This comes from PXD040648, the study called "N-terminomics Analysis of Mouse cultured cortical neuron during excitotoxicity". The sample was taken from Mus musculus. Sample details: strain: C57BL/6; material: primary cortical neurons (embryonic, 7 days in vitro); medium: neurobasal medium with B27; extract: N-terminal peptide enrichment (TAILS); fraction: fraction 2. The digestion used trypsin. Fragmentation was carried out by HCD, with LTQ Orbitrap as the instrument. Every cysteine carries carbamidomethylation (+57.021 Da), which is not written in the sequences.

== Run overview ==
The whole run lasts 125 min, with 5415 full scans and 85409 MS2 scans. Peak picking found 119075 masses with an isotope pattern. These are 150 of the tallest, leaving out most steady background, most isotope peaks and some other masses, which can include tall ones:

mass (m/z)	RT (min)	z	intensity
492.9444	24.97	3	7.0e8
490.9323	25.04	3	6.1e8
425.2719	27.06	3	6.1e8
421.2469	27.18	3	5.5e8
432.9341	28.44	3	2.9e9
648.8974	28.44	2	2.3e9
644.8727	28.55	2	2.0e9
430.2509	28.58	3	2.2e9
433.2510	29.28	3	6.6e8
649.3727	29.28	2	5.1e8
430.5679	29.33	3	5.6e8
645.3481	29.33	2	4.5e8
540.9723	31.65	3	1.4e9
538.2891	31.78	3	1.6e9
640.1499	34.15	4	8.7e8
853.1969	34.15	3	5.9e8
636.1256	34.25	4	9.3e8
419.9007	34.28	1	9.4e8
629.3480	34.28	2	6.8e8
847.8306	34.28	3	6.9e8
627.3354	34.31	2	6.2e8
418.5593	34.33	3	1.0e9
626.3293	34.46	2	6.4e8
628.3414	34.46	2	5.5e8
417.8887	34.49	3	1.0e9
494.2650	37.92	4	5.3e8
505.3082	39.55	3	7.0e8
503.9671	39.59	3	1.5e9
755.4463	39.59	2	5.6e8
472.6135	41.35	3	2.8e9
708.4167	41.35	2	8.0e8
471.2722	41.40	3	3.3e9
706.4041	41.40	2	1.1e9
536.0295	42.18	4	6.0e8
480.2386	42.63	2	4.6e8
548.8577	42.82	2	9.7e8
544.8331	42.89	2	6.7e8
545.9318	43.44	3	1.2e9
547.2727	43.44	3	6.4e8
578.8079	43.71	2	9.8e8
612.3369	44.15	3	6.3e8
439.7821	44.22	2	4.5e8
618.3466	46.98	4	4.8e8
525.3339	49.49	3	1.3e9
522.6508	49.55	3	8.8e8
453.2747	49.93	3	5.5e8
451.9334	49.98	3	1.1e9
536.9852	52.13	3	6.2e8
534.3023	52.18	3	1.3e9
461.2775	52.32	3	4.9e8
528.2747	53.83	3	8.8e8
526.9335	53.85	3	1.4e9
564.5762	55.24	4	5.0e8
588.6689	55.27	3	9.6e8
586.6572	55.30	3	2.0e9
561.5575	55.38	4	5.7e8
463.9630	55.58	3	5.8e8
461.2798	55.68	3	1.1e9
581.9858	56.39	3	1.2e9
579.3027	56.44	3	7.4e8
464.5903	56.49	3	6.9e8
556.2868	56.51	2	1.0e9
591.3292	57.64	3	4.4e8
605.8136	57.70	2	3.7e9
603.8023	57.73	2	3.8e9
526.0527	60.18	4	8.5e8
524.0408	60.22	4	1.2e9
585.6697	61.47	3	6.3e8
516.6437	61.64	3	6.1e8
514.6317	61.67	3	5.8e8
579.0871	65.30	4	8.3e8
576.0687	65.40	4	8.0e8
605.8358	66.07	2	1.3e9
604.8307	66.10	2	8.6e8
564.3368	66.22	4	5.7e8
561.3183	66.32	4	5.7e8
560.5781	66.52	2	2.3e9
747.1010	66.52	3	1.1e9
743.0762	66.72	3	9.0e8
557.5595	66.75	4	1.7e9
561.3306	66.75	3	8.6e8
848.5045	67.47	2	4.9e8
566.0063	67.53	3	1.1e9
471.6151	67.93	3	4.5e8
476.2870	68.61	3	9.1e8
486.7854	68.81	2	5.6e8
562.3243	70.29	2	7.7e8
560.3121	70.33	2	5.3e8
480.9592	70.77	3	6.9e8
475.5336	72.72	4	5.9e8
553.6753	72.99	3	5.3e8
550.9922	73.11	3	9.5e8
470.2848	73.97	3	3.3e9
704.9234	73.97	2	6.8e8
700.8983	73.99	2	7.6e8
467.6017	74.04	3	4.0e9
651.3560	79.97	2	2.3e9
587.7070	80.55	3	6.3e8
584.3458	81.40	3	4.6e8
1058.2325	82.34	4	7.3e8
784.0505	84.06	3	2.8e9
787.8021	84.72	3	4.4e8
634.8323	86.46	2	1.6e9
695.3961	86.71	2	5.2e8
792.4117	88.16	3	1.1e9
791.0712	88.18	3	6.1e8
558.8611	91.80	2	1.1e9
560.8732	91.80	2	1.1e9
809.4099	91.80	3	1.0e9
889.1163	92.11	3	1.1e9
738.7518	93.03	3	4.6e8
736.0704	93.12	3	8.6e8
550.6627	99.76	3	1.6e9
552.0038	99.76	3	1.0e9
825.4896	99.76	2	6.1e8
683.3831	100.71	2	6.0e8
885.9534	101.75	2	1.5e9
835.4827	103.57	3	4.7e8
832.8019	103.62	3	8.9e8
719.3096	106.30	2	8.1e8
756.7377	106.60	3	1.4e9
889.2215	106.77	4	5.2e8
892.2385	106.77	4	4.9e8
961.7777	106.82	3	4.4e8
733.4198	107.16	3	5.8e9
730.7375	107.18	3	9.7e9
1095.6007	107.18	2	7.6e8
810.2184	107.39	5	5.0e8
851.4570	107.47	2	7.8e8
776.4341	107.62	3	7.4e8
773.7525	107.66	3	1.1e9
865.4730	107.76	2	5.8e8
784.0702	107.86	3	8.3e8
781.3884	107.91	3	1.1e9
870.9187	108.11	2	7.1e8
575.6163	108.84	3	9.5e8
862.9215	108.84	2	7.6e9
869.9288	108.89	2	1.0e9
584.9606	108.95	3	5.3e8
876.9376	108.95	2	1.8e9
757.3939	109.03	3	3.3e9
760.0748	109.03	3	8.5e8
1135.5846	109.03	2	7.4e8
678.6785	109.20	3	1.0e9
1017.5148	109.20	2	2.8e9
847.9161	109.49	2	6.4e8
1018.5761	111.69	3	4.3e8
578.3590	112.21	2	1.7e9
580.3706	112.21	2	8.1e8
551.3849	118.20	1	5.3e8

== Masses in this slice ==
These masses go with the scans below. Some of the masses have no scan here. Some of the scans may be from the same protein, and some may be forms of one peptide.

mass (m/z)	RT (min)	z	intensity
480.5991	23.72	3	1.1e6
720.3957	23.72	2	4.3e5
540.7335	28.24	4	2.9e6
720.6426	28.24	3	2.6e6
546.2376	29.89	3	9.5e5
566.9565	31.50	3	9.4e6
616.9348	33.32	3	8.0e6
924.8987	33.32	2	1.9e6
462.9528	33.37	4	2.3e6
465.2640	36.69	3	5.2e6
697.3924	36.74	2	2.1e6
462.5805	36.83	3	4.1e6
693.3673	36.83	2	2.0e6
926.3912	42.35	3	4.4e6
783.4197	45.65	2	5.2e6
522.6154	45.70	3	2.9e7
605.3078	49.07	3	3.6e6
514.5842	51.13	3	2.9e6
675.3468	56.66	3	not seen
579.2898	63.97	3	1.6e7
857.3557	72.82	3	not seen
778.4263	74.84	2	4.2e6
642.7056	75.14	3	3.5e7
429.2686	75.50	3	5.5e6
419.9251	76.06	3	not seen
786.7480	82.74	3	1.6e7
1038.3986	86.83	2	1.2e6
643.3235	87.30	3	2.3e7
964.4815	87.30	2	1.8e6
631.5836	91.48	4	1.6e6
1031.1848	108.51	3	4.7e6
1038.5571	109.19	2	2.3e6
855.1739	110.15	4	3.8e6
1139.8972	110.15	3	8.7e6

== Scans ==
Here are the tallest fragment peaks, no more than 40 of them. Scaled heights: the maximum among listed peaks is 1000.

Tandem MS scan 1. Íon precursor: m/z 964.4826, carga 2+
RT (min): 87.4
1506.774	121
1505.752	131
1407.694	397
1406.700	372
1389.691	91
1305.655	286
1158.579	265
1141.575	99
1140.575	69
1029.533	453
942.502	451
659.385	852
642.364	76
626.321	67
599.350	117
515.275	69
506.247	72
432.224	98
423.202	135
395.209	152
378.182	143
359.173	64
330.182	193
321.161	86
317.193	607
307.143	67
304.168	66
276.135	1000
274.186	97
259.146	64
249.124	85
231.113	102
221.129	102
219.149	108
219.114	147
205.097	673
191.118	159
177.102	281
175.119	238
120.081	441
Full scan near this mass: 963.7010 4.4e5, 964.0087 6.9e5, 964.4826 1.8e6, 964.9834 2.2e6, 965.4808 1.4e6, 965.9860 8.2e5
Fragment annotation: 175.119 [y1] | 317.193 [y3] | 432.224 [y4] | 659.385 [y6] | 942.502 [y9] | 1029.533 [y10] | 515.275 [y10++] | 1158.579 [y11] | 1305.655 [y12] | 1406.700 [y13] | 1505.752 [y14] | 205.097 [b2] | 276.135 [b3] | 423.202 [b4] | 642.364 [y6-NH3] | 1140.575 [y11-H2O] | 177.102 [a2] | 395.209 [a4] | 191.118 [FA-CO internal] | 219.114 [FA internal] | 221.129 [TF-CO internal] | 231.113 [TF-H2O internal] | 249.124 [TF internal] | 120.081 [immonium F] | 1407.694 [y13 M+1]
Top hit: GFAFVTFESPADAK[+28.0313]DAAR
Confidence: 85%
From: RNA binding motif protein, X-linked-like-1 (Rbmxl1, Q91VM5) (or a close relative)

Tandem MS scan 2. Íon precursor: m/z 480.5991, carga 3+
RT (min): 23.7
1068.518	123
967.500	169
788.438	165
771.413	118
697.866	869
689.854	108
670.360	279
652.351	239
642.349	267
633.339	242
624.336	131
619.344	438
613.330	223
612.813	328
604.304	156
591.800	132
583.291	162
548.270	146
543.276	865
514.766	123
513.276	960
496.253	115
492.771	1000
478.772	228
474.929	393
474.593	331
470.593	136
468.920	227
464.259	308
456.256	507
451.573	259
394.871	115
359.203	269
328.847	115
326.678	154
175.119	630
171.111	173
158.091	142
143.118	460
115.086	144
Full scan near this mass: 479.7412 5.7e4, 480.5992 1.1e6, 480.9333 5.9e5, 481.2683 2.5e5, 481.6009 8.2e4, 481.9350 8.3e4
Fragment annotation: 175.119 [y1] | 359.203 [y3] | 456.256 [y4] | 513.276 [y5] | 514.766 [y11++] | 543.276 [y12++] | 171.111 [b2] | 613.330 [b7] | 670.360 [b8] | 771.413 [b9] | 464.259 [b10++] | 492.771 [b11++] | 633.339 [b14++] | 158.091 [y1-NH3] | 496.253 [y5-NH3] | 1068.518 [y12-NH3] | 652.351 [b8-H2O] | 326.678 [b8-H2O++] | 967.500 [b11-NH3] | 624.336 [b14-H2O++] | 143.118 [a2] | 474.593 [precursor-H2O+++] | 474.929 [precursor-NH3+++]
Top hit: GLR[+28.0313]GGSGGTRGPPSR
Confidence: 90%
From: RNA binding motif protein, X-linked-like-1 (Rbmxl1, Q91VM5)

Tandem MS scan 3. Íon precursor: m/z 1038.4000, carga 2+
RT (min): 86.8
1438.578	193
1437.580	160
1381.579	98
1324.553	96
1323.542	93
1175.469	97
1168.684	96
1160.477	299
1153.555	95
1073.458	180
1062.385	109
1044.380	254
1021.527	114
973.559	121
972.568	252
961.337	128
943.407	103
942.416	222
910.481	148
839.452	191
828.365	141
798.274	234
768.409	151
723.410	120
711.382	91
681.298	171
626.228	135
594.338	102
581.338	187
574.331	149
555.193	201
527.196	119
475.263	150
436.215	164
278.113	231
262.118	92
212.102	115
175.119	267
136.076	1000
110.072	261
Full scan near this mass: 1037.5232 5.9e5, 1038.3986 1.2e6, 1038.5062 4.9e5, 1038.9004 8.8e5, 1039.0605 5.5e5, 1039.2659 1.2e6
Fragment annotation: 175.119 [y1] | 436.215 [y4] | 681.298 [y6] | 828.365 [y7] | 942.416 [y8] | 1073.458 [y9] | 1160.477 [y10] | 1323.542 [y11] | 1437.580 [y13] | 278.113 [b3] | 262.118 [NF internal] | 136.076 [immonium Y] | 1324.553 [y11 M+1] | 1438.578 [y13 M+1]
Top hit: GGYMDDGGYSMNFNMSSSR
Confidence: 99%
From: RNA binding motif protein, X-linked-like-1 (Rbmxl1, Q91VM5)

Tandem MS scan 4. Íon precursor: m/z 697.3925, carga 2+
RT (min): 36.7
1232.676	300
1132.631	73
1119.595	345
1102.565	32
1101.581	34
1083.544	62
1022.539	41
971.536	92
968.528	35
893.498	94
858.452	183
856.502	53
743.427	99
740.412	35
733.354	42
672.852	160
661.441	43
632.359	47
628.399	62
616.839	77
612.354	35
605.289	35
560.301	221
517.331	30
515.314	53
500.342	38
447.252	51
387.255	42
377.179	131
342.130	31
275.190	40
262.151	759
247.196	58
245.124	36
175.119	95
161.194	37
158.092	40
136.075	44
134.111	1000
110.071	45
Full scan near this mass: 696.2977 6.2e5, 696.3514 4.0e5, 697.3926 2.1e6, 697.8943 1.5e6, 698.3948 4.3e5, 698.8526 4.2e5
Fragment annotation: 175.119 [y1] | 262.151 [y2] | 377.179 [y3] | 605.289 [y5] | 733.354 [y6] | 893.498 [y7] | 447.252 [y7++] | 1022.539 [y8] | 1119.595 [y9] | 560.301 [y9++] | 1232.676 [y10] | 616.839 [y10++] | 275.190 [b2] | 661.441 [b5] | 1132.631 [b9] | 158.092 [y1-NH3] | 245.124 [y2-NH3] | 1101.581 [y9-H2O] | 1102.565 [y9-NH3] | 134.111 [a1] | 247.196 [a2] | 387.255 [PEK[+32.0564] internal] | 500.342 [LPEK[+32.0564] internal] | 515.314 [PEK[+32.0564]Q internal] | 517.331 [K[+32.0564]QID internal] | 628.399 [PEK[+32.0564]QI internal] | 743.427 [PEK[+32.0564]QID internal]
Top hit: [+32.0564]-ELPEK[+32.0564]QIDDSR
Confidence: 90%
From: Integrin alpha-6 (Itga6, Q61739)

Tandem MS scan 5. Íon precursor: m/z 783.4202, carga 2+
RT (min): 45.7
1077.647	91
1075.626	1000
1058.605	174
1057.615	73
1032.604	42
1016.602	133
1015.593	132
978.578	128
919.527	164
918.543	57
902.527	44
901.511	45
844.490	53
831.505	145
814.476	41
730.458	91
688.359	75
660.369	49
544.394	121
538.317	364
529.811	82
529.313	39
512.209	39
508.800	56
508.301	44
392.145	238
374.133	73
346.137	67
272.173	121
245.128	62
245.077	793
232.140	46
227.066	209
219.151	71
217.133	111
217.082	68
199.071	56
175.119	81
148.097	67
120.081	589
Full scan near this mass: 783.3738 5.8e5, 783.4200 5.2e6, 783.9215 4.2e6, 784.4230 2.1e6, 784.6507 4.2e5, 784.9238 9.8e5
Fragment annotation: 175.119 [y1] | 232.140 [y2] | 544.394 [y4] | 730.458 [y6] | 831.505 [y7] | 978.578 [y8] | 1075.626 [y9] | 538.317 [y9++] | 245.077 [b2] | 392.145 [b3] | 814.476 [y7-NH3] | 1057.615 [y9-H2O] | 1058.605 [y9-NH3] | 529.313 [y9-H2O++] | 227.066 [b2-H2O] | 374.133 [b3-H2O] | 217.082 [a2] | 217.133 [PF-CO internal] | 245.128 [PF internal] | 120.081 [immonium F]
Top hit: EDFVPFTGEK[+28.0313]K[+28.0313]GR
Confidence: 90%
From: Tropomodulin-2 (Tmod2, Q9JKK7)

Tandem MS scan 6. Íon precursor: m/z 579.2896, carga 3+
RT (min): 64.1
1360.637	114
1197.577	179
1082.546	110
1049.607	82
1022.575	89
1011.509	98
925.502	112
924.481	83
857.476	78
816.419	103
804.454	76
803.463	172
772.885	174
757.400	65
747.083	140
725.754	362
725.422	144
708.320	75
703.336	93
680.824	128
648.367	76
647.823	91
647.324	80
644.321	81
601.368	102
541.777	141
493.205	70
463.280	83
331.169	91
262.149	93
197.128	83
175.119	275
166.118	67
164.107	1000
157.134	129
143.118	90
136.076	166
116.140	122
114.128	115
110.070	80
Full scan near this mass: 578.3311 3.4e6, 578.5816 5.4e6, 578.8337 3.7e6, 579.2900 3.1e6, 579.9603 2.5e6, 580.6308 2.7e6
Fragment annotation: 175.119 [y1] | 262.149 [y2] | 648.367 [y5] | 924.481 [y7] | 1011.509 [y8] | 1082.546 [y9] | 541.777 [y9++] | 1197.577 [y10] | 1360.637 [y11] | 680.824 [y11++] | 772.885 [y13++] | 164.107 [a1] | 136.076 [immonium Y]
Top hit: [+28.0313]-YALYDASFETK[+28.0313]ESR
Confidence: 90%
From: Destrin (Dstn, Q9R0P5)

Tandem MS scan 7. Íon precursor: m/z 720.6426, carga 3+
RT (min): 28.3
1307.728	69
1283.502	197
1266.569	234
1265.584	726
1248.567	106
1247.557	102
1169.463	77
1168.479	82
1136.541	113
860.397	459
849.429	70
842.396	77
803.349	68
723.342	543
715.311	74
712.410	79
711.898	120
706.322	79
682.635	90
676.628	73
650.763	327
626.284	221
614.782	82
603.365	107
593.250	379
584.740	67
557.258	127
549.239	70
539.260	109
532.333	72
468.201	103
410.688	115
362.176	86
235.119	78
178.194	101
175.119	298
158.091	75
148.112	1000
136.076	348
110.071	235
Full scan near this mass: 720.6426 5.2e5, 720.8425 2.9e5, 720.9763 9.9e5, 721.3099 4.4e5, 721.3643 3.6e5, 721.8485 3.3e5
Fragment annotation: 175.119 [y1] | 539.260 [y5] | 626.284 [y6] | 723.342 [y7] | 362.176 [y7++] | 860.397 [y8] | 549.239 [b5] | 410.688 [b7++] | 468.201 [b8++] | 593.250 [b10++] | 650.763 [b11++] | 158.091 [y1-NH3] | 706.322 [y7-NH3] | 842.396 [y8-H2O] | 803.349 [b7-NH3] | 1168.479 [b10-NH3] | 584.740 [b10-NH3++] | 1283.502 [b11-NH3] | 235.119 [HP internal] | 110.071 [immonium H] | 136.076 [immonium Y]
Top hit: DGYGRDRDYSDHPSGGSYR
Confidence: 99%
From: RNA binding motif protein, X-linked-like-1 (Rbmxl1, Q91VM5) (or a close relative)

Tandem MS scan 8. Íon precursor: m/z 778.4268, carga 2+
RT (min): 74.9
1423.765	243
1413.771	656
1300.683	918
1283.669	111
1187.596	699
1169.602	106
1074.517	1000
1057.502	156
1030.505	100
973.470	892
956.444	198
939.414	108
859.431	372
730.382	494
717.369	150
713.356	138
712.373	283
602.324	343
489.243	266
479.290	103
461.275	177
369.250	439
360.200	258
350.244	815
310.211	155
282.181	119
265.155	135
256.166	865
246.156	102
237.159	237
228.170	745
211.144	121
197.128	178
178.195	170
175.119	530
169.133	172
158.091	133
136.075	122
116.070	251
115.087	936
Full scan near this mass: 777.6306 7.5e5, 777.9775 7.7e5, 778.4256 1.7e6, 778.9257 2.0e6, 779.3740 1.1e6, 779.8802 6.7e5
Fragment annotation: 175.119 [y1] | 246.156 [y2] | 360.200 [y3] | 489.243 [y4] | 602.324 [y5] | 730.382 [y6] | 859.431 [y7] | 973.470 [y8] | 1074.517 [y9] | 1187.596 [y10] | 1300.683 [y11] | 1413.771 [y12] | 256.166 [b2] | 369.250 [b3] | 158.091 [y1-NH3] | 712.373 [y6-H2O] | 713.356 [y6-NH3] | 956.444 [y8-NH3] | 1057.502 [y9-NH3] | 1169.602 [y10-H2O] | 1283.669 [y11-NH3] | 115.087 [a1] | 228.170 [a2]
Top hit: [+28.0313]-NILLTNEQLENAR
Confidence: 90%
From: Sideroflexin-1 (Sfxn1, Q99JR1)

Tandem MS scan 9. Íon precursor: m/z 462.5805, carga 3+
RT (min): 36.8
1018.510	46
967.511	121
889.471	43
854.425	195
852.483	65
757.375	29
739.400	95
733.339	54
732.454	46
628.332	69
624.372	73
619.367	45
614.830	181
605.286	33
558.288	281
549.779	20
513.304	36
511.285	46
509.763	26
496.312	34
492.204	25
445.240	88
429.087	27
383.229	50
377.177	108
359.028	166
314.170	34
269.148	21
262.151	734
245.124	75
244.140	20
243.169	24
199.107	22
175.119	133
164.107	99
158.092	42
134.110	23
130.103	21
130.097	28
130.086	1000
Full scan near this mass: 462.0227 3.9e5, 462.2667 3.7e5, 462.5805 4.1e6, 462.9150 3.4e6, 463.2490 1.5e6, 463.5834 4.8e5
Compared with scan 4, this peptide measures about 8.05 Da lighter. The peaks in common include that scan's y1, y2, y3 and y5.
Fragment annotation: 175.119 [y1] | 262.151 [y2] | 377.177 [y3] | 492.204 [y4] | 605.286 [y5] | 889.471 [y7] | 445.240 [y7++] | 1018.510 [y8] | 509.763 [y8++] | 558.288 [y9++] | 614.830 [y10++] | 158.092 [y1-NH3] | 244.140 [y2-H2O] | 245.124 [y2-NH3] | 549.779 [y9-NH3++] | 130.086 [a1] | 243.169 [a2] | 383.229 [PEK[+28.0313] internal] | 496.312 [LPEK[+28.0313] internal] | 511.285 [PEK[+28.0313]Q internal] | 513.304 [K[+28.0313]QID internal] | 624.372 [PEK[+28.0313]QI internal] | 739.400 [PEK[+28.0313]QID internal]
Top hit: [+28.0313]-ELPEK[+28.0313]QIDDSR
Confidence: 90%
From: Integrin alpha-6 (Itga6, Q61739)

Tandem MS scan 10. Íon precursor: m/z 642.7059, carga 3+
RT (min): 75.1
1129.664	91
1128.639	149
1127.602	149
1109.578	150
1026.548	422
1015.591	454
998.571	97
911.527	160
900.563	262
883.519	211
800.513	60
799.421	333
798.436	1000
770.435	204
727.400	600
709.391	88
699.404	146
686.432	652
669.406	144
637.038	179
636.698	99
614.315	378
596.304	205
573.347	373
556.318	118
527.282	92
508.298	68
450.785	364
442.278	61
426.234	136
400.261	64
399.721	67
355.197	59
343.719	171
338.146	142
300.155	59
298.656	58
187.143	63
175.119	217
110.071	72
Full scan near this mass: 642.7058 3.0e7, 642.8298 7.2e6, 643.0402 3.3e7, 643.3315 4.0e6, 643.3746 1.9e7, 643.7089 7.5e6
Fragment annotation: 175.119 [y1] | 573.347 [y5] | 686.432 [y6] | 343.719 [y6++] | 727.400 [b6] | 798.436 [b7] | 399.721 [b7++] | 556.318 [y5-NH3] | 669.406 [y6-NH3] | 709.391 [b6-H2O] | 355.197 [b6-H2O++] | 426.234 [b8-H2O++] | 699.404 [a6] | 636.698 [precursor-H2O+++] | 637.038 [precursor-NH3+++]
Top hit: K[+28.0313]EQLEAAASQK[+28.0313]LGLLDR
Confidence: 35%
From: Potassium voltage-gated channel subfamily KQT member 3 (Kcnq3, Q8K3F6), if the peptide is right

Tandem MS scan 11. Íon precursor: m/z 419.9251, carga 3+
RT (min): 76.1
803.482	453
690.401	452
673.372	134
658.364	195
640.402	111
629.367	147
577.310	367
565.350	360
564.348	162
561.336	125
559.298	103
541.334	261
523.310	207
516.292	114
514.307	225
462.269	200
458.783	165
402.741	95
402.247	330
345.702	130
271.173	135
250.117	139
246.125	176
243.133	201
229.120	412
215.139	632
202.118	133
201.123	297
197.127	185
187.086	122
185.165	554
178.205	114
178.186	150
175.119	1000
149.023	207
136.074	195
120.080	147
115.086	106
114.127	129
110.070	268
Fragment annotation: 175.119 [y1] | 577.310 [y4] | 690.401 [y5] | 345.702 [y5++] | 803.482 [y6] | 402.247 [y6++] | 458.783 [y7++] | 523.310 [y8++] | 559.298 [y4-H2O] | 673.372 [y5-NH3] | 514.307 [y8-H2O++] | 185.165 [a2] | 201.123 [VE-CO internal] | 215.139 [EI-CO internal] | 229.120 [VE internal] | 243.133 [EI internal]
Top hit: IVEILLMK[+28.0313]DR
Confidence: 85%
From: RNA binding motif protein, X-linked-like-1 (Rbmxl1, Q91VM5)

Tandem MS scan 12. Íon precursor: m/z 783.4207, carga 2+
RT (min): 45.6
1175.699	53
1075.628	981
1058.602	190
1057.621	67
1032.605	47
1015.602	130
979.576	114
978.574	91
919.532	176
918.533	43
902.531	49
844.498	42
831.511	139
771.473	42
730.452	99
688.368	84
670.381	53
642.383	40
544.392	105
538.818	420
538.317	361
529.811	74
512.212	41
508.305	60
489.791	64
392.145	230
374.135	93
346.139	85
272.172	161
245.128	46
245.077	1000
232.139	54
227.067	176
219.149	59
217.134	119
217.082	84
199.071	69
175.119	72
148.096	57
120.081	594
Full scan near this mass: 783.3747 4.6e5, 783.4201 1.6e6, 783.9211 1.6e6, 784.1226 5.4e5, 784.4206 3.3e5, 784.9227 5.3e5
Same precursor as scan 5 and at about the same time. Shared peaks include that scan's y1, y2, y4, y6, y7, y8, y9 and y9++.
Fragment annotation: 175.119 [y1] | 232.139 [y2] | 544.392 [y4] | 730.452 [y6] | 831.511 [y7] | 978.574 [y8] | 489.791 [y8++] | 1075.628 [y9] | 538.317 [y9++] | 245.077 [b2] | 392.145 [b3] | 1057.621 [y9-H2O] | 1058.602 [y9-NH3] | 227.067 [b2-H2O] | 374.135 [b3-H2O] | 217.082 [a2] | 217.134 [PF-CO internal] | 245.128 [PF internal] | 688.368 [PFTGEK[+28.0313] internal] | 120.081 [immonium F] | 538.818 [y9++ M+1]
Top hit: EDFVPFTGEK[+28.0313]K[+28.0313]GR
Confidence: 90%
From: Tropomodulin-2 (Tmod2, Q9JKK7)

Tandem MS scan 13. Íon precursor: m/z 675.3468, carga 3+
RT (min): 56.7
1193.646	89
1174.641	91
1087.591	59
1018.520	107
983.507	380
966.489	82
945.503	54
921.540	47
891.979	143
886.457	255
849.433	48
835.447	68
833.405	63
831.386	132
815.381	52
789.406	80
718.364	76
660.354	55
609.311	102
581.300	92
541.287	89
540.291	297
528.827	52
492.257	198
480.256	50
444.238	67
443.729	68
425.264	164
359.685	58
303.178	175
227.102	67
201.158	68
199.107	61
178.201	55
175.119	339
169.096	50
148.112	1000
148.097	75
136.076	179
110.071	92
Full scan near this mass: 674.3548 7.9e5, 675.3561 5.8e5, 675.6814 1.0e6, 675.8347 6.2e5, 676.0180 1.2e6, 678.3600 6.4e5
Fragment annotation: 175.119 [y1] | 480.256 [y4] | 581.300 [y5] | 718.364 [y6] | 359.685 [y6++] | 789.406 [y7] | 886.457 [y8] | 443.729 [y8++] | 983.507 [y9] | 492.257 [y9++] | 1193.646 [y11] | 831.386 [b8] | 966.489 [y9-NH3] | 540.291 [y10-NH3++] | 201.158 [a2] | 169.096 [PA internal] | 110.071 [immonium H]
Top hit: [+28.0313]-SLSQSQGDPLPPAHTGTFR
Confidence: 90%
From: Catenin delta-2 (Ctnnd2, O35927)

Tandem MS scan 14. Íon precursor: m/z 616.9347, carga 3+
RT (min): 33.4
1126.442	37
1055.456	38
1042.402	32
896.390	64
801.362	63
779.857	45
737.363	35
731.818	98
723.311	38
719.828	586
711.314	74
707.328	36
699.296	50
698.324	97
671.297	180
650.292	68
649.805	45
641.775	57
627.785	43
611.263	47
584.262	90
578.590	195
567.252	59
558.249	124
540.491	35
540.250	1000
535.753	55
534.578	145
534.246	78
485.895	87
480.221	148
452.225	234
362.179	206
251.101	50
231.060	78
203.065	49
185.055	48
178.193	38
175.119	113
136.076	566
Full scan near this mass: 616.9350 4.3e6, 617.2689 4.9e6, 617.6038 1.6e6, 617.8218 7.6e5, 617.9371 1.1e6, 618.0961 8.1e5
Fragment annotation: 175.119 [y1] | 452.225 [y4] | 567.252 [y5] | 362.179 [y6++] | 558.249 [y10++] | 485.895 [y13+++] | 540.250 [y14+++] | 578.590 [y15+++] | 231.060 [b2] | 1126.442 [b10] | 641.775 [b11++] | 699.296 [b12++] | 627.785 [y11-NH3++] | 671.297 [y12-NH3++] | 719.828 [y13-NH3++] | 801.362 [y14-NH3++] | 203.065 [a2] | 611.263 [precursor-NH3+++] | 136.076 [immonium Y]
Top hit: DDYPSRGYGDRDGYGR
Confidence: 90%
From: RNA binding motif protein, X-linked-like-1 (Rbmxl1, Q91VM5)

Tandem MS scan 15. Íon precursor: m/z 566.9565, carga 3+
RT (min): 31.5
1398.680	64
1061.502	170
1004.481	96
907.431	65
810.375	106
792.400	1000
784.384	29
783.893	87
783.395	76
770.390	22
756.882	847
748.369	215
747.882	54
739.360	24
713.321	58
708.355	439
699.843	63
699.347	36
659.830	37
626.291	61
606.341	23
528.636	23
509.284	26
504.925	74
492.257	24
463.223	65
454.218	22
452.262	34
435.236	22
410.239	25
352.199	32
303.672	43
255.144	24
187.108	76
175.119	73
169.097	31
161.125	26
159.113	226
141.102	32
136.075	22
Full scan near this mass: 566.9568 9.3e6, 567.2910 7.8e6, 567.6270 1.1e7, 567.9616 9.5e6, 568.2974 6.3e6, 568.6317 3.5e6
Fragment annotation: 175.119 [y1] | 463.223 [y5] | 626.291 [y6] | 713.321 [y7] | 810.375 [y8] | 907.431 [y9] | 454.218 [y9++] | 1004.481 [y10] | 1061.502 [y11] | 659.830 [y13++] | 708.355 [y14++] | 756.882 [y15++] | 504.925 [y15+++] | 792.400 [y16++] | 187.108 [b2] | 1398.680 [y14-NH3] | 699.347 [y14-H2O++] | 699.843 [y14-NH3++] | 747.882 [y15-H2O++] | 748.369 [y15-NH3++] | 783.395 [y16-H2O++] | 783.893 [y16-NH3++] | 169.097 [b2-H2O] | 159.113 [a2] | 452.262 [PPTR internal] | 509.284 [PPTRG internal] | 606.341 [PPTRGP internal] | 136.075 [immonium Y]
Top hit: [+28.0313]-SAPPTRGPPPSYGGSSR
Confidence: 90%
From: RNA binding motif protein, X-linked-like-1 (Rbmxl1, Q91VM5) (or a close relative)

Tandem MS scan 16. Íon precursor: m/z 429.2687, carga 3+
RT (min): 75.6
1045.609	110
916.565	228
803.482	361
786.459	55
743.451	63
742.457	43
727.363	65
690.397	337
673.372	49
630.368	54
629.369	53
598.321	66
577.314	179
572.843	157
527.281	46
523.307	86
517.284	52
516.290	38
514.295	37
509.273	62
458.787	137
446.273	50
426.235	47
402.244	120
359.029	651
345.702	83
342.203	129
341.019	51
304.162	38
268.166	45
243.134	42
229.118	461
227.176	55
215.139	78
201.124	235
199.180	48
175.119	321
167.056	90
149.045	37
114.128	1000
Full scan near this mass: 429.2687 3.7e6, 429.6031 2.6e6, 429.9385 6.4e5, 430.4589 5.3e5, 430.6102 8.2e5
Relative to scan 11, the neutral mass is about 28.03 Da heavier. The peaks in common include that scan's y1, y4, y5, y5++, y6, y6++, y7++ and y8++.
Fragment annotation: 175.119 [y1] | 446.273 [y3] | 577.314 [y4] | 690.397 [y5] | 345.702 [y5++] | 803.482 [y6] | 402.244 [y6++] | 916.565 [y7] | 458.787 [y7++] | 1045.609 [y8] | 523.307 [y8++] | 572.843 [y9++] | 673.372 [y5-NH3] | 786.459 [y6-NH3] | 114.128 [a1] | 199.180 [IL-CO internal] | 201.124 [VE-CO internal] | 215.139 [EI-CO internal] | 227.176 [IL internal] | 229.118 [VE internal] | 243.134 [EI internal] | 342.203 [VEI internal]
Top hit: [+28.0313]-IVEILLMK[+28.0313]DR
Confidence: 90%
From: RNA binding motif protein, X-linked-like-1 (Rbmxl1, Q91VM5)

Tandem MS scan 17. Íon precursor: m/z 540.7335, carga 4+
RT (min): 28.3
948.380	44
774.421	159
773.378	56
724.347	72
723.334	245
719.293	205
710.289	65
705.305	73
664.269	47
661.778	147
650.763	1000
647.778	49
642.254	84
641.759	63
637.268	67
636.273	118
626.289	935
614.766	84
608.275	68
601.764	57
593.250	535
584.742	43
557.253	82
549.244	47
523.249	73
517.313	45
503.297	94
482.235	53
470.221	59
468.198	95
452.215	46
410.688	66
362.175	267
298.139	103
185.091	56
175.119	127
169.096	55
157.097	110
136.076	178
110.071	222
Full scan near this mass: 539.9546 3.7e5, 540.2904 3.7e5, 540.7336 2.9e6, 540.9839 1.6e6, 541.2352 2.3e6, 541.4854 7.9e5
The same neutral mass as scan 7, in a different charge state and at about the same time. Recurring here: scan 7's b5, b7++, b8++, b10++, b11++, y1, y6 and y7++.
Fragment annotation: 175.119 [y1] | 482.235 [y4] | 626.289 [y6] | 362.175 [y7++] | 549.244 [b5] | 664.269 [b6] | 410.688 [b7++] | 468.198 [b8++] | 593.250 [b10++] | 650.763 [b11++] | 719.293 [b12++] | 608.275 [y6-H2O] | 661.778 [y12-H2O++] | 584.742 [b10-NH3++] | 641.759 [b11-H2O++] | 642.254 [b11-NH3++] | 710.289 [b12-H2O++] | 636.273 [a6] | 157.097 [PS-CO internal] | 185.091 [PS internal] | 110.071 [immonium H] | 136.076 [immonium Y]
Top hit: DGYGRDRDYSDHPSGGSYR
Confidence: 99%
From: RNA binding motif protein, X-linked-like-1 (Rbmxl1, Q91VM5) (or a close relative)

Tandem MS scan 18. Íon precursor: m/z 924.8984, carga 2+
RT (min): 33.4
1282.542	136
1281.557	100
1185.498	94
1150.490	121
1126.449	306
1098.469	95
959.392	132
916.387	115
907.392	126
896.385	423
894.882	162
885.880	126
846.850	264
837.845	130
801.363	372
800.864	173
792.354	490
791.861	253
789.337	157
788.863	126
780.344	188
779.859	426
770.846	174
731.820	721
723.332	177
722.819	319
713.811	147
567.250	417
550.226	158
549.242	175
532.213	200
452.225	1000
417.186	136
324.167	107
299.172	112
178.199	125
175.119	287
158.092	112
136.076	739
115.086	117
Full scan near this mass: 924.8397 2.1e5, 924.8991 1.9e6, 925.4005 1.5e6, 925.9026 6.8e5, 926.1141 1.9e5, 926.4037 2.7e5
Same neutral mass as scan 14, in a different charge state and at about the same time. Recurring here: that scan's b10, y1, y4 and y5.
Fragment annotation: 175.119 [y1] | 452.225 [y4] | 567.250 [y5] | 1126.449 [b10] | 1282.542 [b11] | 837.845 [b15++] | 158.092 [y1-NH3] | 549.242 [y5-H2O] | 550.226 [y5-NH3] | 1098.469 [y10-NH3] | 800.864 [y14-H2O++] | 801.363 [y14-NH3++] | 916.387 [precursor-NH3++] | 136.076 [immonium Y]
Top hit: DDYPSRGYGDRDGYGR
Confidence: 90%
From: RNA binding motif protein, X-linked-like-1 (Rbmxl1, Q91VM5)

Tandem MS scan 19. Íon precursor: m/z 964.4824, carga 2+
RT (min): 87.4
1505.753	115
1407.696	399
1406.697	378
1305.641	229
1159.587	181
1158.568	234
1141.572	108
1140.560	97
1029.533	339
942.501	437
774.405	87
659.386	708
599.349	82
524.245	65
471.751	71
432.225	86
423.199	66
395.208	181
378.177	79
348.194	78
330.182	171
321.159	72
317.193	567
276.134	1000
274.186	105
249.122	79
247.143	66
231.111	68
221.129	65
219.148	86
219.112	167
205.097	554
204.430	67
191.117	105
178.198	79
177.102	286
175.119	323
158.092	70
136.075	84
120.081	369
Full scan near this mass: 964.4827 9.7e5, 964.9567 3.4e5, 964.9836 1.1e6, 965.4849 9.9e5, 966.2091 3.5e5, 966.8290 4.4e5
Same precursor as scan 1 and at about the same time. The peaks in common include scan 1's y4, y6, y9, y10, y11, y12, y13 and y14.
Fragment annotation: 175.119 [y1] | 317.193 [y3] | 432.225 [y4] | 659.386 [y6] | 774.405 [y7] | 942.501 [y9] | 471.751 [y9++] | 1029.533 [y10] | 1158.568 [y11] | 1305.641 [y12] | 1406.697 [y13] | 1505.753 [y14] | 205.097 [b2] | 276.134 [b3] | 423.199 [b4] | 158.092 [y1-NH3] | 1140.560 [y11-H2O] | 177.102 [a2] | 395.208 [a4] | 191.117 [FA-CO internal] | 219.112 [FA internal] | 219.148 [FV-CO internal] | 221.129 [TF-CO internal] | 231.111 [TF-H2O internal] | 247.143 [FV internal] | 249.122 [TF internal] | 330.182 [FVT-H2O internal] | 348.194 [FVT internal] | 120.081 [immonium F] | 1141.572 [y11-H2O M+1] | 1407.696 [y13 M+1]
Top hit: GFAFVTFESPADAK[+28.0313]DAAR
Confidence: 85%
From: RNA binding motif protein, X-linked-like-1 (Rbmxl1, Q91VM5) (or a close relative)

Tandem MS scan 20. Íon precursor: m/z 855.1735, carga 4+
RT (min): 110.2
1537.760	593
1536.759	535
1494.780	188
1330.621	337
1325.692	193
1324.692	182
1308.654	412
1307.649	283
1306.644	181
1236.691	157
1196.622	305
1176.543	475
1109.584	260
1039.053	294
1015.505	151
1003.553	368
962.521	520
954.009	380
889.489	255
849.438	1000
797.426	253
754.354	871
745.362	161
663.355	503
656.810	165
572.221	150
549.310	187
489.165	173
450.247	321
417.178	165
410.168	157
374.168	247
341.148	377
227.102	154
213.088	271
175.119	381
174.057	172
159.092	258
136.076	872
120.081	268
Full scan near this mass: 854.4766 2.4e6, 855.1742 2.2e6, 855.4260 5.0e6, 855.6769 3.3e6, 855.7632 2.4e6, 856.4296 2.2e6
Fragment annotation: 175.119 [y1] | 450.247 [y3] | 549.310 [y4] | 663.355 [y5] | 849.438 [y6] | 962.521 [y7] | 1109.584 [y8] | 1196.622 [y9] | 1324.692 [y10] | 1536.759 [y12] | 754.354 [b6] | 1176.543 [b12] | 1330.621 [b14] | 1307.649 [y10-NH3] | 417.178 [b4-H2O] | 656.810 [b14-H2O++] | 213.088 [PD internal] | 341.148 [PDQ internal] | 120.081 [immonium F] | 136.076 [immonium Y] | 159.092 [immonium W] | 1308.654 [y10-NH3 M+1] | 1325.692 [y10 M+1] | 1537.760 [y12 M+1]
Top hit: [+42.0106]-AAYSYRPGPGGGPGPAAGAALPDQSFLWNVFQR
Confidence: 90%
From: Programmed cell death protein 6 (Pdcd6, P12815)

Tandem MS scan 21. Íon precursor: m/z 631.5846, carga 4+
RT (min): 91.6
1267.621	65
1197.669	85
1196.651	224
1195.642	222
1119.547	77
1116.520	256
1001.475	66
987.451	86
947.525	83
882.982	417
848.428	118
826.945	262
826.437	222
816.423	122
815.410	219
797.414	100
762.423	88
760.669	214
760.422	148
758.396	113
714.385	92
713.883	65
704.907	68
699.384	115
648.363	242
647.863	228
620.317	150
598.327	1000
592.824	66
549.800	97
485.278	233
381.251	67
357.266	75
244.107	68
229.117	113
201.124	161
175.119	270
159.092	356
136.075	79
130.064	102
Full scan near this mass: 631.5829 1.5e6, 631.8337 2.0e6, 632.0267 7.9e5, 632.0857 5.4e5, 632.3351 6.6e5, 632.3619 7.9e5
Fragment annotation: 175.119 [y1] | 699.384 [y5] | 485.278 [y7++] | 549.800 [y8++] | 1195.642 [y9] | 598.327 [y9++] | 647.863 [y10++] | 758.396 [b6] | 815.410 [b7] | 1001.475 [b8] | 1116.520 [b9] | 381.251 [b3-H2O] | 797.414 [b7-H2O] | 201.124 [DI-CO internal] | 229.117 [DI internal] | 244.107 [GW internal] | 136.075 [immonium Y] | 159.092 [immonium W] | 648.363 [y10++ M+1] | 1196.651 [y9 M+1]
Top hit: ELK[+28.0313]ETEGWDIVPENK[+28.0313]YFLTR
Confidence: 85%
From: Aspartyl aminopeptidase (Dnpep, Q9Z2W0)

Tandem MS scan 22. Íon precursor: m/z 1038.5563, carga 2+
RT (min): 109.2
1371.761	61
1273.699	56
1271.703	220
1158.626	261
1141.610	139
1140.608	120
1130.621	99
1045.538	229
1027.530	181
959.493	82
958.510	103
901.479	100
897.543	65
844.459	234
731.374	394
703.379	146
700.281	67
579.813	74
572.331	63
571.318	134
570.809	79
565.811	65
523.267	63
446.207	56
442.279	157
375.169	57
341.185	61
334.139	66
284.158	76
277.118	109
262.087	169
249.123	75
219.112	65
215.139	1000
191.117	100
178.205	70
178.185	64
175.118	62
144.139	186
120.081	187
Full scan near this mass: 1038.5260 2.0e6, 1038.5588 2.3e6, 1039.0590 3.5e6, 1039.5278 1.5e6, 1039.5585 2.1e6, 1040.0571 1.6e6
Fragment annotation: 215.139 [y2] | 262.087 [b2] | 375.169 [b3] | 446.207 [b4] | 731.374 [b6] | 844.459 [b7] | 901.479 [b8] | 958.510 [b9] | 1045.538 [b10] | 523.267 [b10++] | 1158.626 [b11] | 579.813 [b11++] | 1271.703 [b12] | 284.158 [y3-H2O] | 341.185 [y4-H2O] | 1027.530 [b10-H2O] | 1140.608 [b11-H2O] | 570.809 [b11-H2O++] | 703.379 [a6] | 1130.621 [a11] | 191.117 [AF-CO internal] | 219.112 [AF internal] | 249.123 [FE-CO internal] | 277.118 [FE internal] | 334.139 [FEG internal] | 120.081 [immonium F] | 1141.610 [b11-H2O M+1]
Top hit: TCIAEK[+28.0313]LGGSLIVAFEGSPV
Confidence: 85%
From: Destrin (Dstn, Q9R0P5)

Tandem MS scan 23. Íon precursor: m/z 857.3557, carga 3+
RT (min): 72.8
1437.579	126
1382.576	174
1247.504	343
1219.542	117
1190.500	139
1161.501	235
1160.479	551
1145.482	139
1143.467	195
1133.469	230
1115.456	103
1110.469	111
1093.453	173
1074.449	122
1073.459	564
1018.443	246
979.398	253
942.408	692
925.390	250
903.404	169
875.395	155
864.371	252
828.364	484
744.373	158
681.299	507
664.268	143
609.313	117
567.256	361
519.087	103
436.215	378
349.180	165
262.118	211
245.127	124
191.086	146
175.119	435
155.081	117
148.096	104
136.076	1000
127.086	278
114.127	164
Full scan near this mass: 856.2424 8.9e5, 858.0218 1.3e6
Relative to scan 3, this peptide measures about 494.26 Da heavier. The peaks in common include scan 3's y1, y4, y6, y7, y8, y9, y10 and y13.
Fragment annotation: 175.119 [y1] | 349.180 [y3] | 436.215 [y4] | 567.256 [y5] | 681.299 [y6] | 828.364 [y7] | 942.408 [y8] | 1073.459 [y9] | 1160.479 [y10] | 1437.579 [y13] | 155.081 [b2] | 609.313 [b7] | 903.404 [b9] | 1018.443 [b10] | 1133.469 [b11] | 1190.500 [b12] | 1247.504 [b13] | 245.127 [y2-NH3] | 664.268 [y6-NH3] | 925.390 [y8-NH3] | 1143.467 [y10-NH3] | 1115.456 [b11-H2O] | 127.086 [a2] | 262.118 [NF internal] | 136.076 [immonium Y]
Top hit: GPPSRGGYMDDGGYSMNFNMSSSR
Confidence: 99%
From: RNA binding motif protein, X-linked-like-1 (Rbmxl1, Q91VM5)

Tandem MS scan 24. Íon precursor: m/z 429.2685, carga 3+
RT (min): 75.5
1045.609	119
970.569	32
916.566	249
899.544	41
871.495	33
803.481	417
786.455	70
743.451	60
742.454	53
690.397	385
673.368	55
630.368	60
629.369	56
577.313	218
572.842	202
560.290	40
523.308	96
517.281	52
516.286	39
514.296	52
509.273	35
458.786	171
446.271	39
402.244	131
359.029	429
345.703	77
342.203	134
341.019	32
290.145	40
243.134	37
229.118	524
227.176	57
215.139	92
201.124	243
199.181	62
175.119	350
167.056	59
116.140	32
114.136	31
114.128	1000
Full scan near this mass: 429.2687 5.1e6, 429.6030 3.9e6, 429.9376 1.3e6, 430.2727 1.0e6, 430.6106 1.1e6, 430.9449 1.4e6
The same precursor as scan 16 and at about the same time. Shared peaks include that scan's y5++, y6, y6++, y7, y7++, y8, y8++ and y9++.
Fragment annotation: 175.119 [y1] | 290.145 [y2] | 446.271 [y3] | 577.313 [y4] | 690.397 [y5] | 345.703 [y5++] | 803.481 [y6] | 402.244 [y6++] | 916.566 [y7] | 458.786 [y7++] | 1045.609 [y8] | 523.308 [y8++] | 572.842 [y9++] | 560.290 [y4-NH3] | 673.368 [y5-NH3] | 786.455 [y6-NH3] | 899.544 [y7-NH3] | 114.128 [a1] | 199.181 [IL-CO internal] | 201.124 [VE-CO internal] | 215.139 [EI-CO internal] | 227.176 [IL internal] | 229.118 [VE internal] | 243.134 [EI internal] | 342.203 [VEI internal] | 516.286 [LMK[+28.0313]D internal]
Top hit: [+28.0313]-IVEILLMK[+28.0313]DR
Confidence: 90%
From: RNA binding motif protein, X-linked-like-1 (Rbmxl1, Q91VM5)

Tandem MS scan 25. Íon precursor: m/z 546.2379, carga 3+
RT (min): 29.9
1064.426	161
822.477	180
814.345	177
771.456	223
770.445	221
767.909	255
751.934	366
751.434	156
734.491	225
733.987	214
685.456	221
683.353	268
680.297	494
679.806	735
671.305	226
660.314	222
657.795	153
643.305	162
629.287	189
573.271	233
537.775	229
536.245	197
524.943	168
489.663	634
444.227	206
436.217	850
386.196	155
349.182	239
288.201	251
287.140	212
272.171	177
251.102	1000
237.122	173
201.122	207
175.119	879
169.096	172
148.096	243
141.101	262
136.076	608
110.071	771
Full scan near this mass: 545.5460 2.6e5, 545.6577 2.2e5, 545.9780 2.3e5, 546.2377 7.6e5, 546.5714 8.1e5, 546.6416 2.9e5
Fragment annotation: 175.119 [y1] | 349.182 [y3] | 436.217 [y4] | 573.271 [y5] | 287.140 [y5++] | 660.314 [y6] | 629.287 [y10++] | 679.806 [y11++] | 814.345 [b6] | 1064.426 [b8] | 671.305 [y11-NH3++] | 251.102 [a2] | 536.245 [TYRD internal] | 110.071 [immonium H] | 136.076 [immonium Y]
Top hit: DYTYRDYSHSSSR
Confidence: 99%
From: RNA binding motif protein, X-linked-like-1 (Rbmxl1, Q91VM5)

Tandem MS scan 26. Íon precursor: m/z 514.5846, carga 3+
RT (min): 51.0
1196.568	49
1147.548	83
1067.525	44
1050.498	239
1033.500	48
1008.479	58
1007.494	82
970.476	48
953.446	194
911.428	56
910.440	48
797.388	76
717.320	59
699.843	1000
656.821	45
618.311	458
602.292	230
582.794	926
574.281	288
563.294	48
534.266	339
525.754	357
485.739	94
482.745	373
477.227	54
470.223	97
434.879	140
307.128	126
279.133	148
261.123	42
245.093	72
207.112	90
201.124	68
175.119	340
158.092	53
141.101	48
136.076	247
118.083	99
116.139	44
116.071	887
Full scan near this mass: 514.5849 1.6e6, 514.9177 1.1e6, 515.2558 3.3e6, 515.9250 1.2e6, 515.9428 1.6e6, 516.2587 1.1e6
Fragment annotation: 175.119 [y1] | 602.292 [y4] | 717.320 [y5] | 970.476 [y7] | 485.739 [y7++] | 1067.525 [y8] | 534.266 [y8++] | 582.794 [y9++] | 618.311 [y10++] | 699.843 [y11++] | 307.128 [b2] | 158.092 [y1-NH3] | 953.446 [y7-NH3] | 477.227 [y7-NH3++] | 1050.498 [y8-NH3] | 525.754 [y8-NH3++] | 1147.548 [y9-NH3] | 574.281 [y9-NH3++] | 116.071 [a1] | 279.133 [a2] | 563.294 [PPPRD internal] | 136.076 [immonium Y]
Top hit: [+28.0313]-DYAPPPRDYTYR
Confidence: 90%
From: RNA binding motif protein, X-linked-like-1 (Rbmxl1, Q91VM5) (or a close relative)

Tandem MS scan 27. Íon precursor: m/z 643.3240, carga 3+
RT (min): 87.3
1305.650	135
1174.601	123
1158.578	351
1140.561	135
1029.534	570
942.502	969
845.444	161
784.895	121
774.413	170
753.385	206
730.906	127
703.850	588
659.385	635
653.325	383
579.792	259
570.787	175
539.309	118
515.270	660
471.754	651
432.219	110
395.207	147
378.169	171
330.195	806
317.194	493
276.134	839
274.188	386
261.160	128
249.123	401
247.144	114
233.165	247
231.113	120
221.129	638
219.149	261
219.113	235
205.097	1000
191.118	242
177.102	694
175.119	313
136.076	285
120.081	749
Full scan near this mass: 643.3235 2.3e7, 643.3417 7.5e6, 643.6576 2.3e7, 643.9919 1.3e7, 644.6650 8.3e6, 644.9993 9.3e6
Same neutral mass as scan 19, at another charge and at about the same time. Shared peaks include scan 19's y4, y6, y7, y9, y9++, y10, y11 and y12.
Fragment annotation: 175.119 [y1] | 317.194 [y3] | 432.219 [y4] | 659.385 [y6] | 330.195 [y6++] | 774.413 [y7] | 845.444 [y8] | 942.502 [y9] | 471.754 [y9++] | 1029.534 [y10] | 515.270 [y10++] | 1158.578 [y11] | 579.792 [y11++] | 1305.650 [y12] | 653.325 [y12++] | 703.850 [y13++] | 753.385 [y14++] | 205.097 [b2] | 276.134 [b3] | 1140.561 [y11-H2O] | 570.787 [y11-H2O++] | 177.102 [a2] | 191.118 [FA-CO internal] | 219.113 [FA internal] | 219.149 [FV-CO internal] | 221.129 [TF-CO internal] | 231.113 [TF-H2O internal] | 247.144 [FV internal] | 249.123 [TF internal] | 378.169 [TFE internal] | 120.081 [immonium F]
Top hit: GFAFVTFESPADAK[+28.0313]DAAR
Confidence: 85%
From: RNA binding motif protein, X-linked-like-1 (Rbmxl1, Q91VM5) (or a close relative)

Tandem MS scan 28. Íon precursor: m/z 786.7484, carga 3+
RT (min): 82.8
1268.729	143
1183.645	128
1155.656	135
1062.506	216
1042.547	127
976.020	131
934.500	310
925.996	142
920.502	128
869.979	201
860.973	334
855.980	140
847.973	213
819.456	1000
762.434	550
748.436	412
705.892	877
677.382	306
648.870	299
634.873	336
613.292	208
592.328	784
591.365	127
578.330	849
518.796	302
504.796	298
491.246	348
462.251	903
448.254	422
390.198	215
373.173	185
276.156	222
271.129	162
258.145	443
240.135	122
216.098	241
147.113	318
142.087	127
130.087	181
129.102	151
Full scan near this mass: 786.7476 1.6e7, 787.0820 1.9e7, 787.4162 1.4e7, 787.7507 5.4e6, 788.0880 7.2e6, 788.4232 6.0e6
Fragment annotation: no ion series assigned
Top hit: unidentified

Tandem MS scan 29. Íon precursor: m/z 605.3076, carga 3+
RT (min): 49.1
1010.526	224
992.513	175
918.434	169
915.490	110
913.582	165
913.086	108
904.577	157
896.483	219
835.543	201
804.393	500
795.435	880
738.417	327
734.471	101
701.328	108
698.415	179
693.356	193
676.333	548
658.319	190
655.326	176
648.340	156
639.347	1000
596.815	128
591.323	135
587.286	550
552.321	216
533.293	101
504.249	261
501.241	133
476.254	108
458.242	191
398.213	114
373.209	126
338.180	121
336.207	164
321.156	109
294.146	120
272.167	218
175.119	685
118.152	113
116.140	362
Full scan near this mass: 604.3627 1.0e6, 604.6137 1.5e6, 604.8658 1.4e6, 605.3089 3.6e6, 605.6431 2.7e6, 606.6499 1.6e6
Fragment annotation: 175.119 [y1] | 338.180 [y2] | 639.347 [y5] | 738.417 [y6] | 795.435 [y7] | 896.483 [y8] | 1010.526 [y9] | 373.209 [b3] | 504.249 [b4] | 676.333 [b6] | 804.393 [b7] | 918.434 [b8] | 321.156 [y2-NH3] | 992.513 [y9-H2O] | 587.286 [b5-H2O] | 294.146 [b5-H2O++] | 658.319 [b6-H2O] | 501.241 [b9-H2O++] | 476.254 [a4] | 648.340 [a6]
Top hit: K[+28.0313]DTMTAQNTGVSTLYR
Confidence: 80%
Lower-ranked matches: [+28.0313]-KDTMTAQNTGVSTLYR (prob. 5%)
From: Catenin delta-2 (Ctnnd2, O35927)

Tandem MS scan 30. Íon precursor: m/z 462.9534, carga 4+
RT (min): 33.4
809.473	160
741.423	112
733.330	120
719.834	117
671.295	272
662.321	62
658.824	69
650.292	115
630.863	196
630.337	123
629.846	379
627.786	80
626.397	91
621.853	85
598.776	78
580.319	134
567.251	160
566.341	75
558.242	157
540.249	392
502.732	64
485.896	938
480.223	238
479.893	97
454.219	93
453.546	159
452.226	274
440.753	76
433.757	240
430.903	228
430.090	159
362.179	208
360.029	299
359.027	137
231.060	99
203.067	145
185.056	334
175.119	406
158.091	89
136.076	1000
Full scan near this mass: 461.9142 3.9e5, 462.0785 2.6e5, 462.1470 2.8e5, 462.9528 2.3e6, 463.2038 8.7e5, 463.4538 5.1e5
The same neutral mass as scan 14, at another charge and at about the same time. The peaks in common include scan 14's b2, y1, y4, y5, y6++, y10++, y13+++ and y14+++.
Fragment annotation: 175.119 [y1] | 452.226 [y4] | 567.251 [y5] | 362.179 [y6++] | 558.242 [y10++] | 453.546 [y12+++] | 485.896 [y13+++] | 540.249 [y14+++] | 231.060 [b2] | 158.091 [y1-NH3] | 627.786 [y11-NH3++] | 671.295 [y12-NH3++] | 203.067 [a2] | 136.076 [immonium Y]
Top hit: DDYPSRGYGDRDGYGR
Confidence: 99%
From: RNA binding motif protein, X-linked-like-1 (Rbmxl1, Q91VM5)

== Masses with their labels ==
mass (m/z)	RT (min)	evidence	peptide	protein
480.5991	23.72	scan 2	GLR[+28.0313]GGSGGTRGPPSR	Rbmxl1
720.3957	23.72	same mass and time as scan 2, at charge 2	GLR[+28.0313]GGSGGTRGPPSR	Rbmxl1
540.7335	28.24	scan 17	DGYGRDRDYSDHPSGGSYR	Rbmxl1 (or a close relative)
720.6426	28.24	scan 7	DGYGRDRDYSDHPSGGSYR	Rbmxl1 (or a close relative)
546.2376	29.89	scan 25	DYTYRDYSHSSSR	Rbmxl1
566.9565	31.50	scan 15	[+28.0313]-SAPPTRGPPPSYGGSSR	Rbmxl1 (or a close relative)
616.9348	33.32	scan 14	DDYPSRGYGDRDGYGR	Rbmxl1
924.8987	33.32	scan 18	DDYPSRGYGDRDGYGR	Rbmxl1
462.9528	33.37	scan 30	DDYPSRGYGDRDGYGR	Rbmxl1
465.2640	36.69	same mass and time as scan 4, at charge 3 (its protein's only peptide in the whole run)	[+32.0564]-ELPEK[+32.0564]QIDDSR	Itga6 (rests on one peptide)
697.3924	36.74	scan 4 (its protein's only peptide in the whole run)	[+32.0564]-ELPEK[+32.0564]QIDDSR	Itga6 (rests on one peptide)
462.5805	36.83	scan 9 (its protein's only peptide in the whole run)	[+28.0313]-ELPEK[+28.0313]QIDDSR	Itga6 (rests on one peptide)
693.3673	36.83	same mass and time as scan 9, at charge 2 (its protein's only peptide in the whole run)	[+28.0313]-ELPEK[+28.0313]QIDDSR	Itga6 (rests on one peptide)
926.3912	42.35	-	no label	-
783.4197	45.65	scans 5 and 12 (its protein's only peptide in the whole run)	EDFVPFTGEK[+28.0313]K[+28.0313]GR	Tmod2 (rests on one peptide)
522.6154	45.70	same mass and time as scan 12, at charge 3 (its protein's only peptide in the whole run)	EDFVPFTGEK[+28.0313]K[+28.0313]GR	Tmod2 (rests on one peptide)
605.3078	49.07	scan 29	K[+28.0313]DTMTAQNTGVSTLYR (site uncertain)	Ctnnd2
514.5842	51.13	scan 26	[+28.0313]-DYAPPPRDYTYR	Rbmxl1 (or a close relative)
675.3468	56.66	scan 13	[+28.0313]-SLSQSQGDPLPPAHTGTFR	Ctnnd2
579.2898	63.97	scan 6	[+28.0313]-YALYDASFETK[+28.0313]ESR	Dstn
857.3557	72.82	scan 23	GPPSRGGYMDDGGYSMNFNMSSSR	Rbmxl1
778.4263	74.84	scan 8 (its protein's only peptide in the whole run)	[+28.0313]-NILLTNEQLENAR	Sfxn1 (rests on one peptide)
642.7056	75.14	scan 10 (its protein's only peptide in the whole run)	K[+28.0313]EQLEAAASQK[+28.0313]LGLLDR (only a guess)	Kcnq3, if the peptide is right (rests on one peptide)
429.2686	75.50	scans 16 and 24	[+28.0313]-IVEILLMK[+28.0313]DR	Rbmxl1
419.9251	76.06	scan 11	IVEILLMK[+28.0313]DR	Rbmxl1
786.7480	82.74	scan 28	no label	-
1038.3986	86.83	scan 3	GGYMDDGGYSMNFNMSSSR	Rbmxl1
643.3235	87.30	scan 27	GFAFVTFESPADAK[+28.0313]DAAR	Rbmxl1 (or a close relative)
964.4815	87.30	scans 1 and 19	GFAFVTFESPADAK[+28.0313]DAAR	Rbmxl1 (or a close relative)
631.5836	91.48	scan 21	ELK[+28.0313]ETEGWDIVPENK[+28.0313]YFLTR	Dnpep
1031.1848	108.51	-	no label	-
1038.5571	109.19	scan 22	TCIAEK[+28.0313]LGGSLIVAFEGSPV	Dstn
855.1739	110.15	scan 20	[+42.0106]-AAYSYRPGPGGGPGPAAGAALPDQSFLWNVFQR	Pdcd6
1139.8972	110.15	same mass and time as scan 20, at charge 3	[+42.0106]-AAYSYRPGPGGGPGPAAGAALPDQSFLWNVFQR	Pdcd6

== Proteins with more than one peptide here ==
- Scans 1, 2, 3, 7, 11, 14, 15, 16, 17, 18, 19, 23, 24, 25, 26, 27 and 30: 10 peptides of RNA binding motif protein, X-linked-like-1 (Rbmxl1, Q91VM5). These scans cover residues 34-43, 50-67, 108-141, 230-279 and 290-306 of its 388 residues. 4 of the peptides could also come from a close relative.
- Scans 6 and 22: 2 peptides of Destrin (Dstn, Q9R0P5). These scans cover residues 82-95 and 146-165 of its 165 residues.
- Scans 13 and 29: 2 peptides of Catenin delta-2 (Ctnnd2, O35927). These scans cover residues 433-451 and 1132-1147 of its 1247 residues.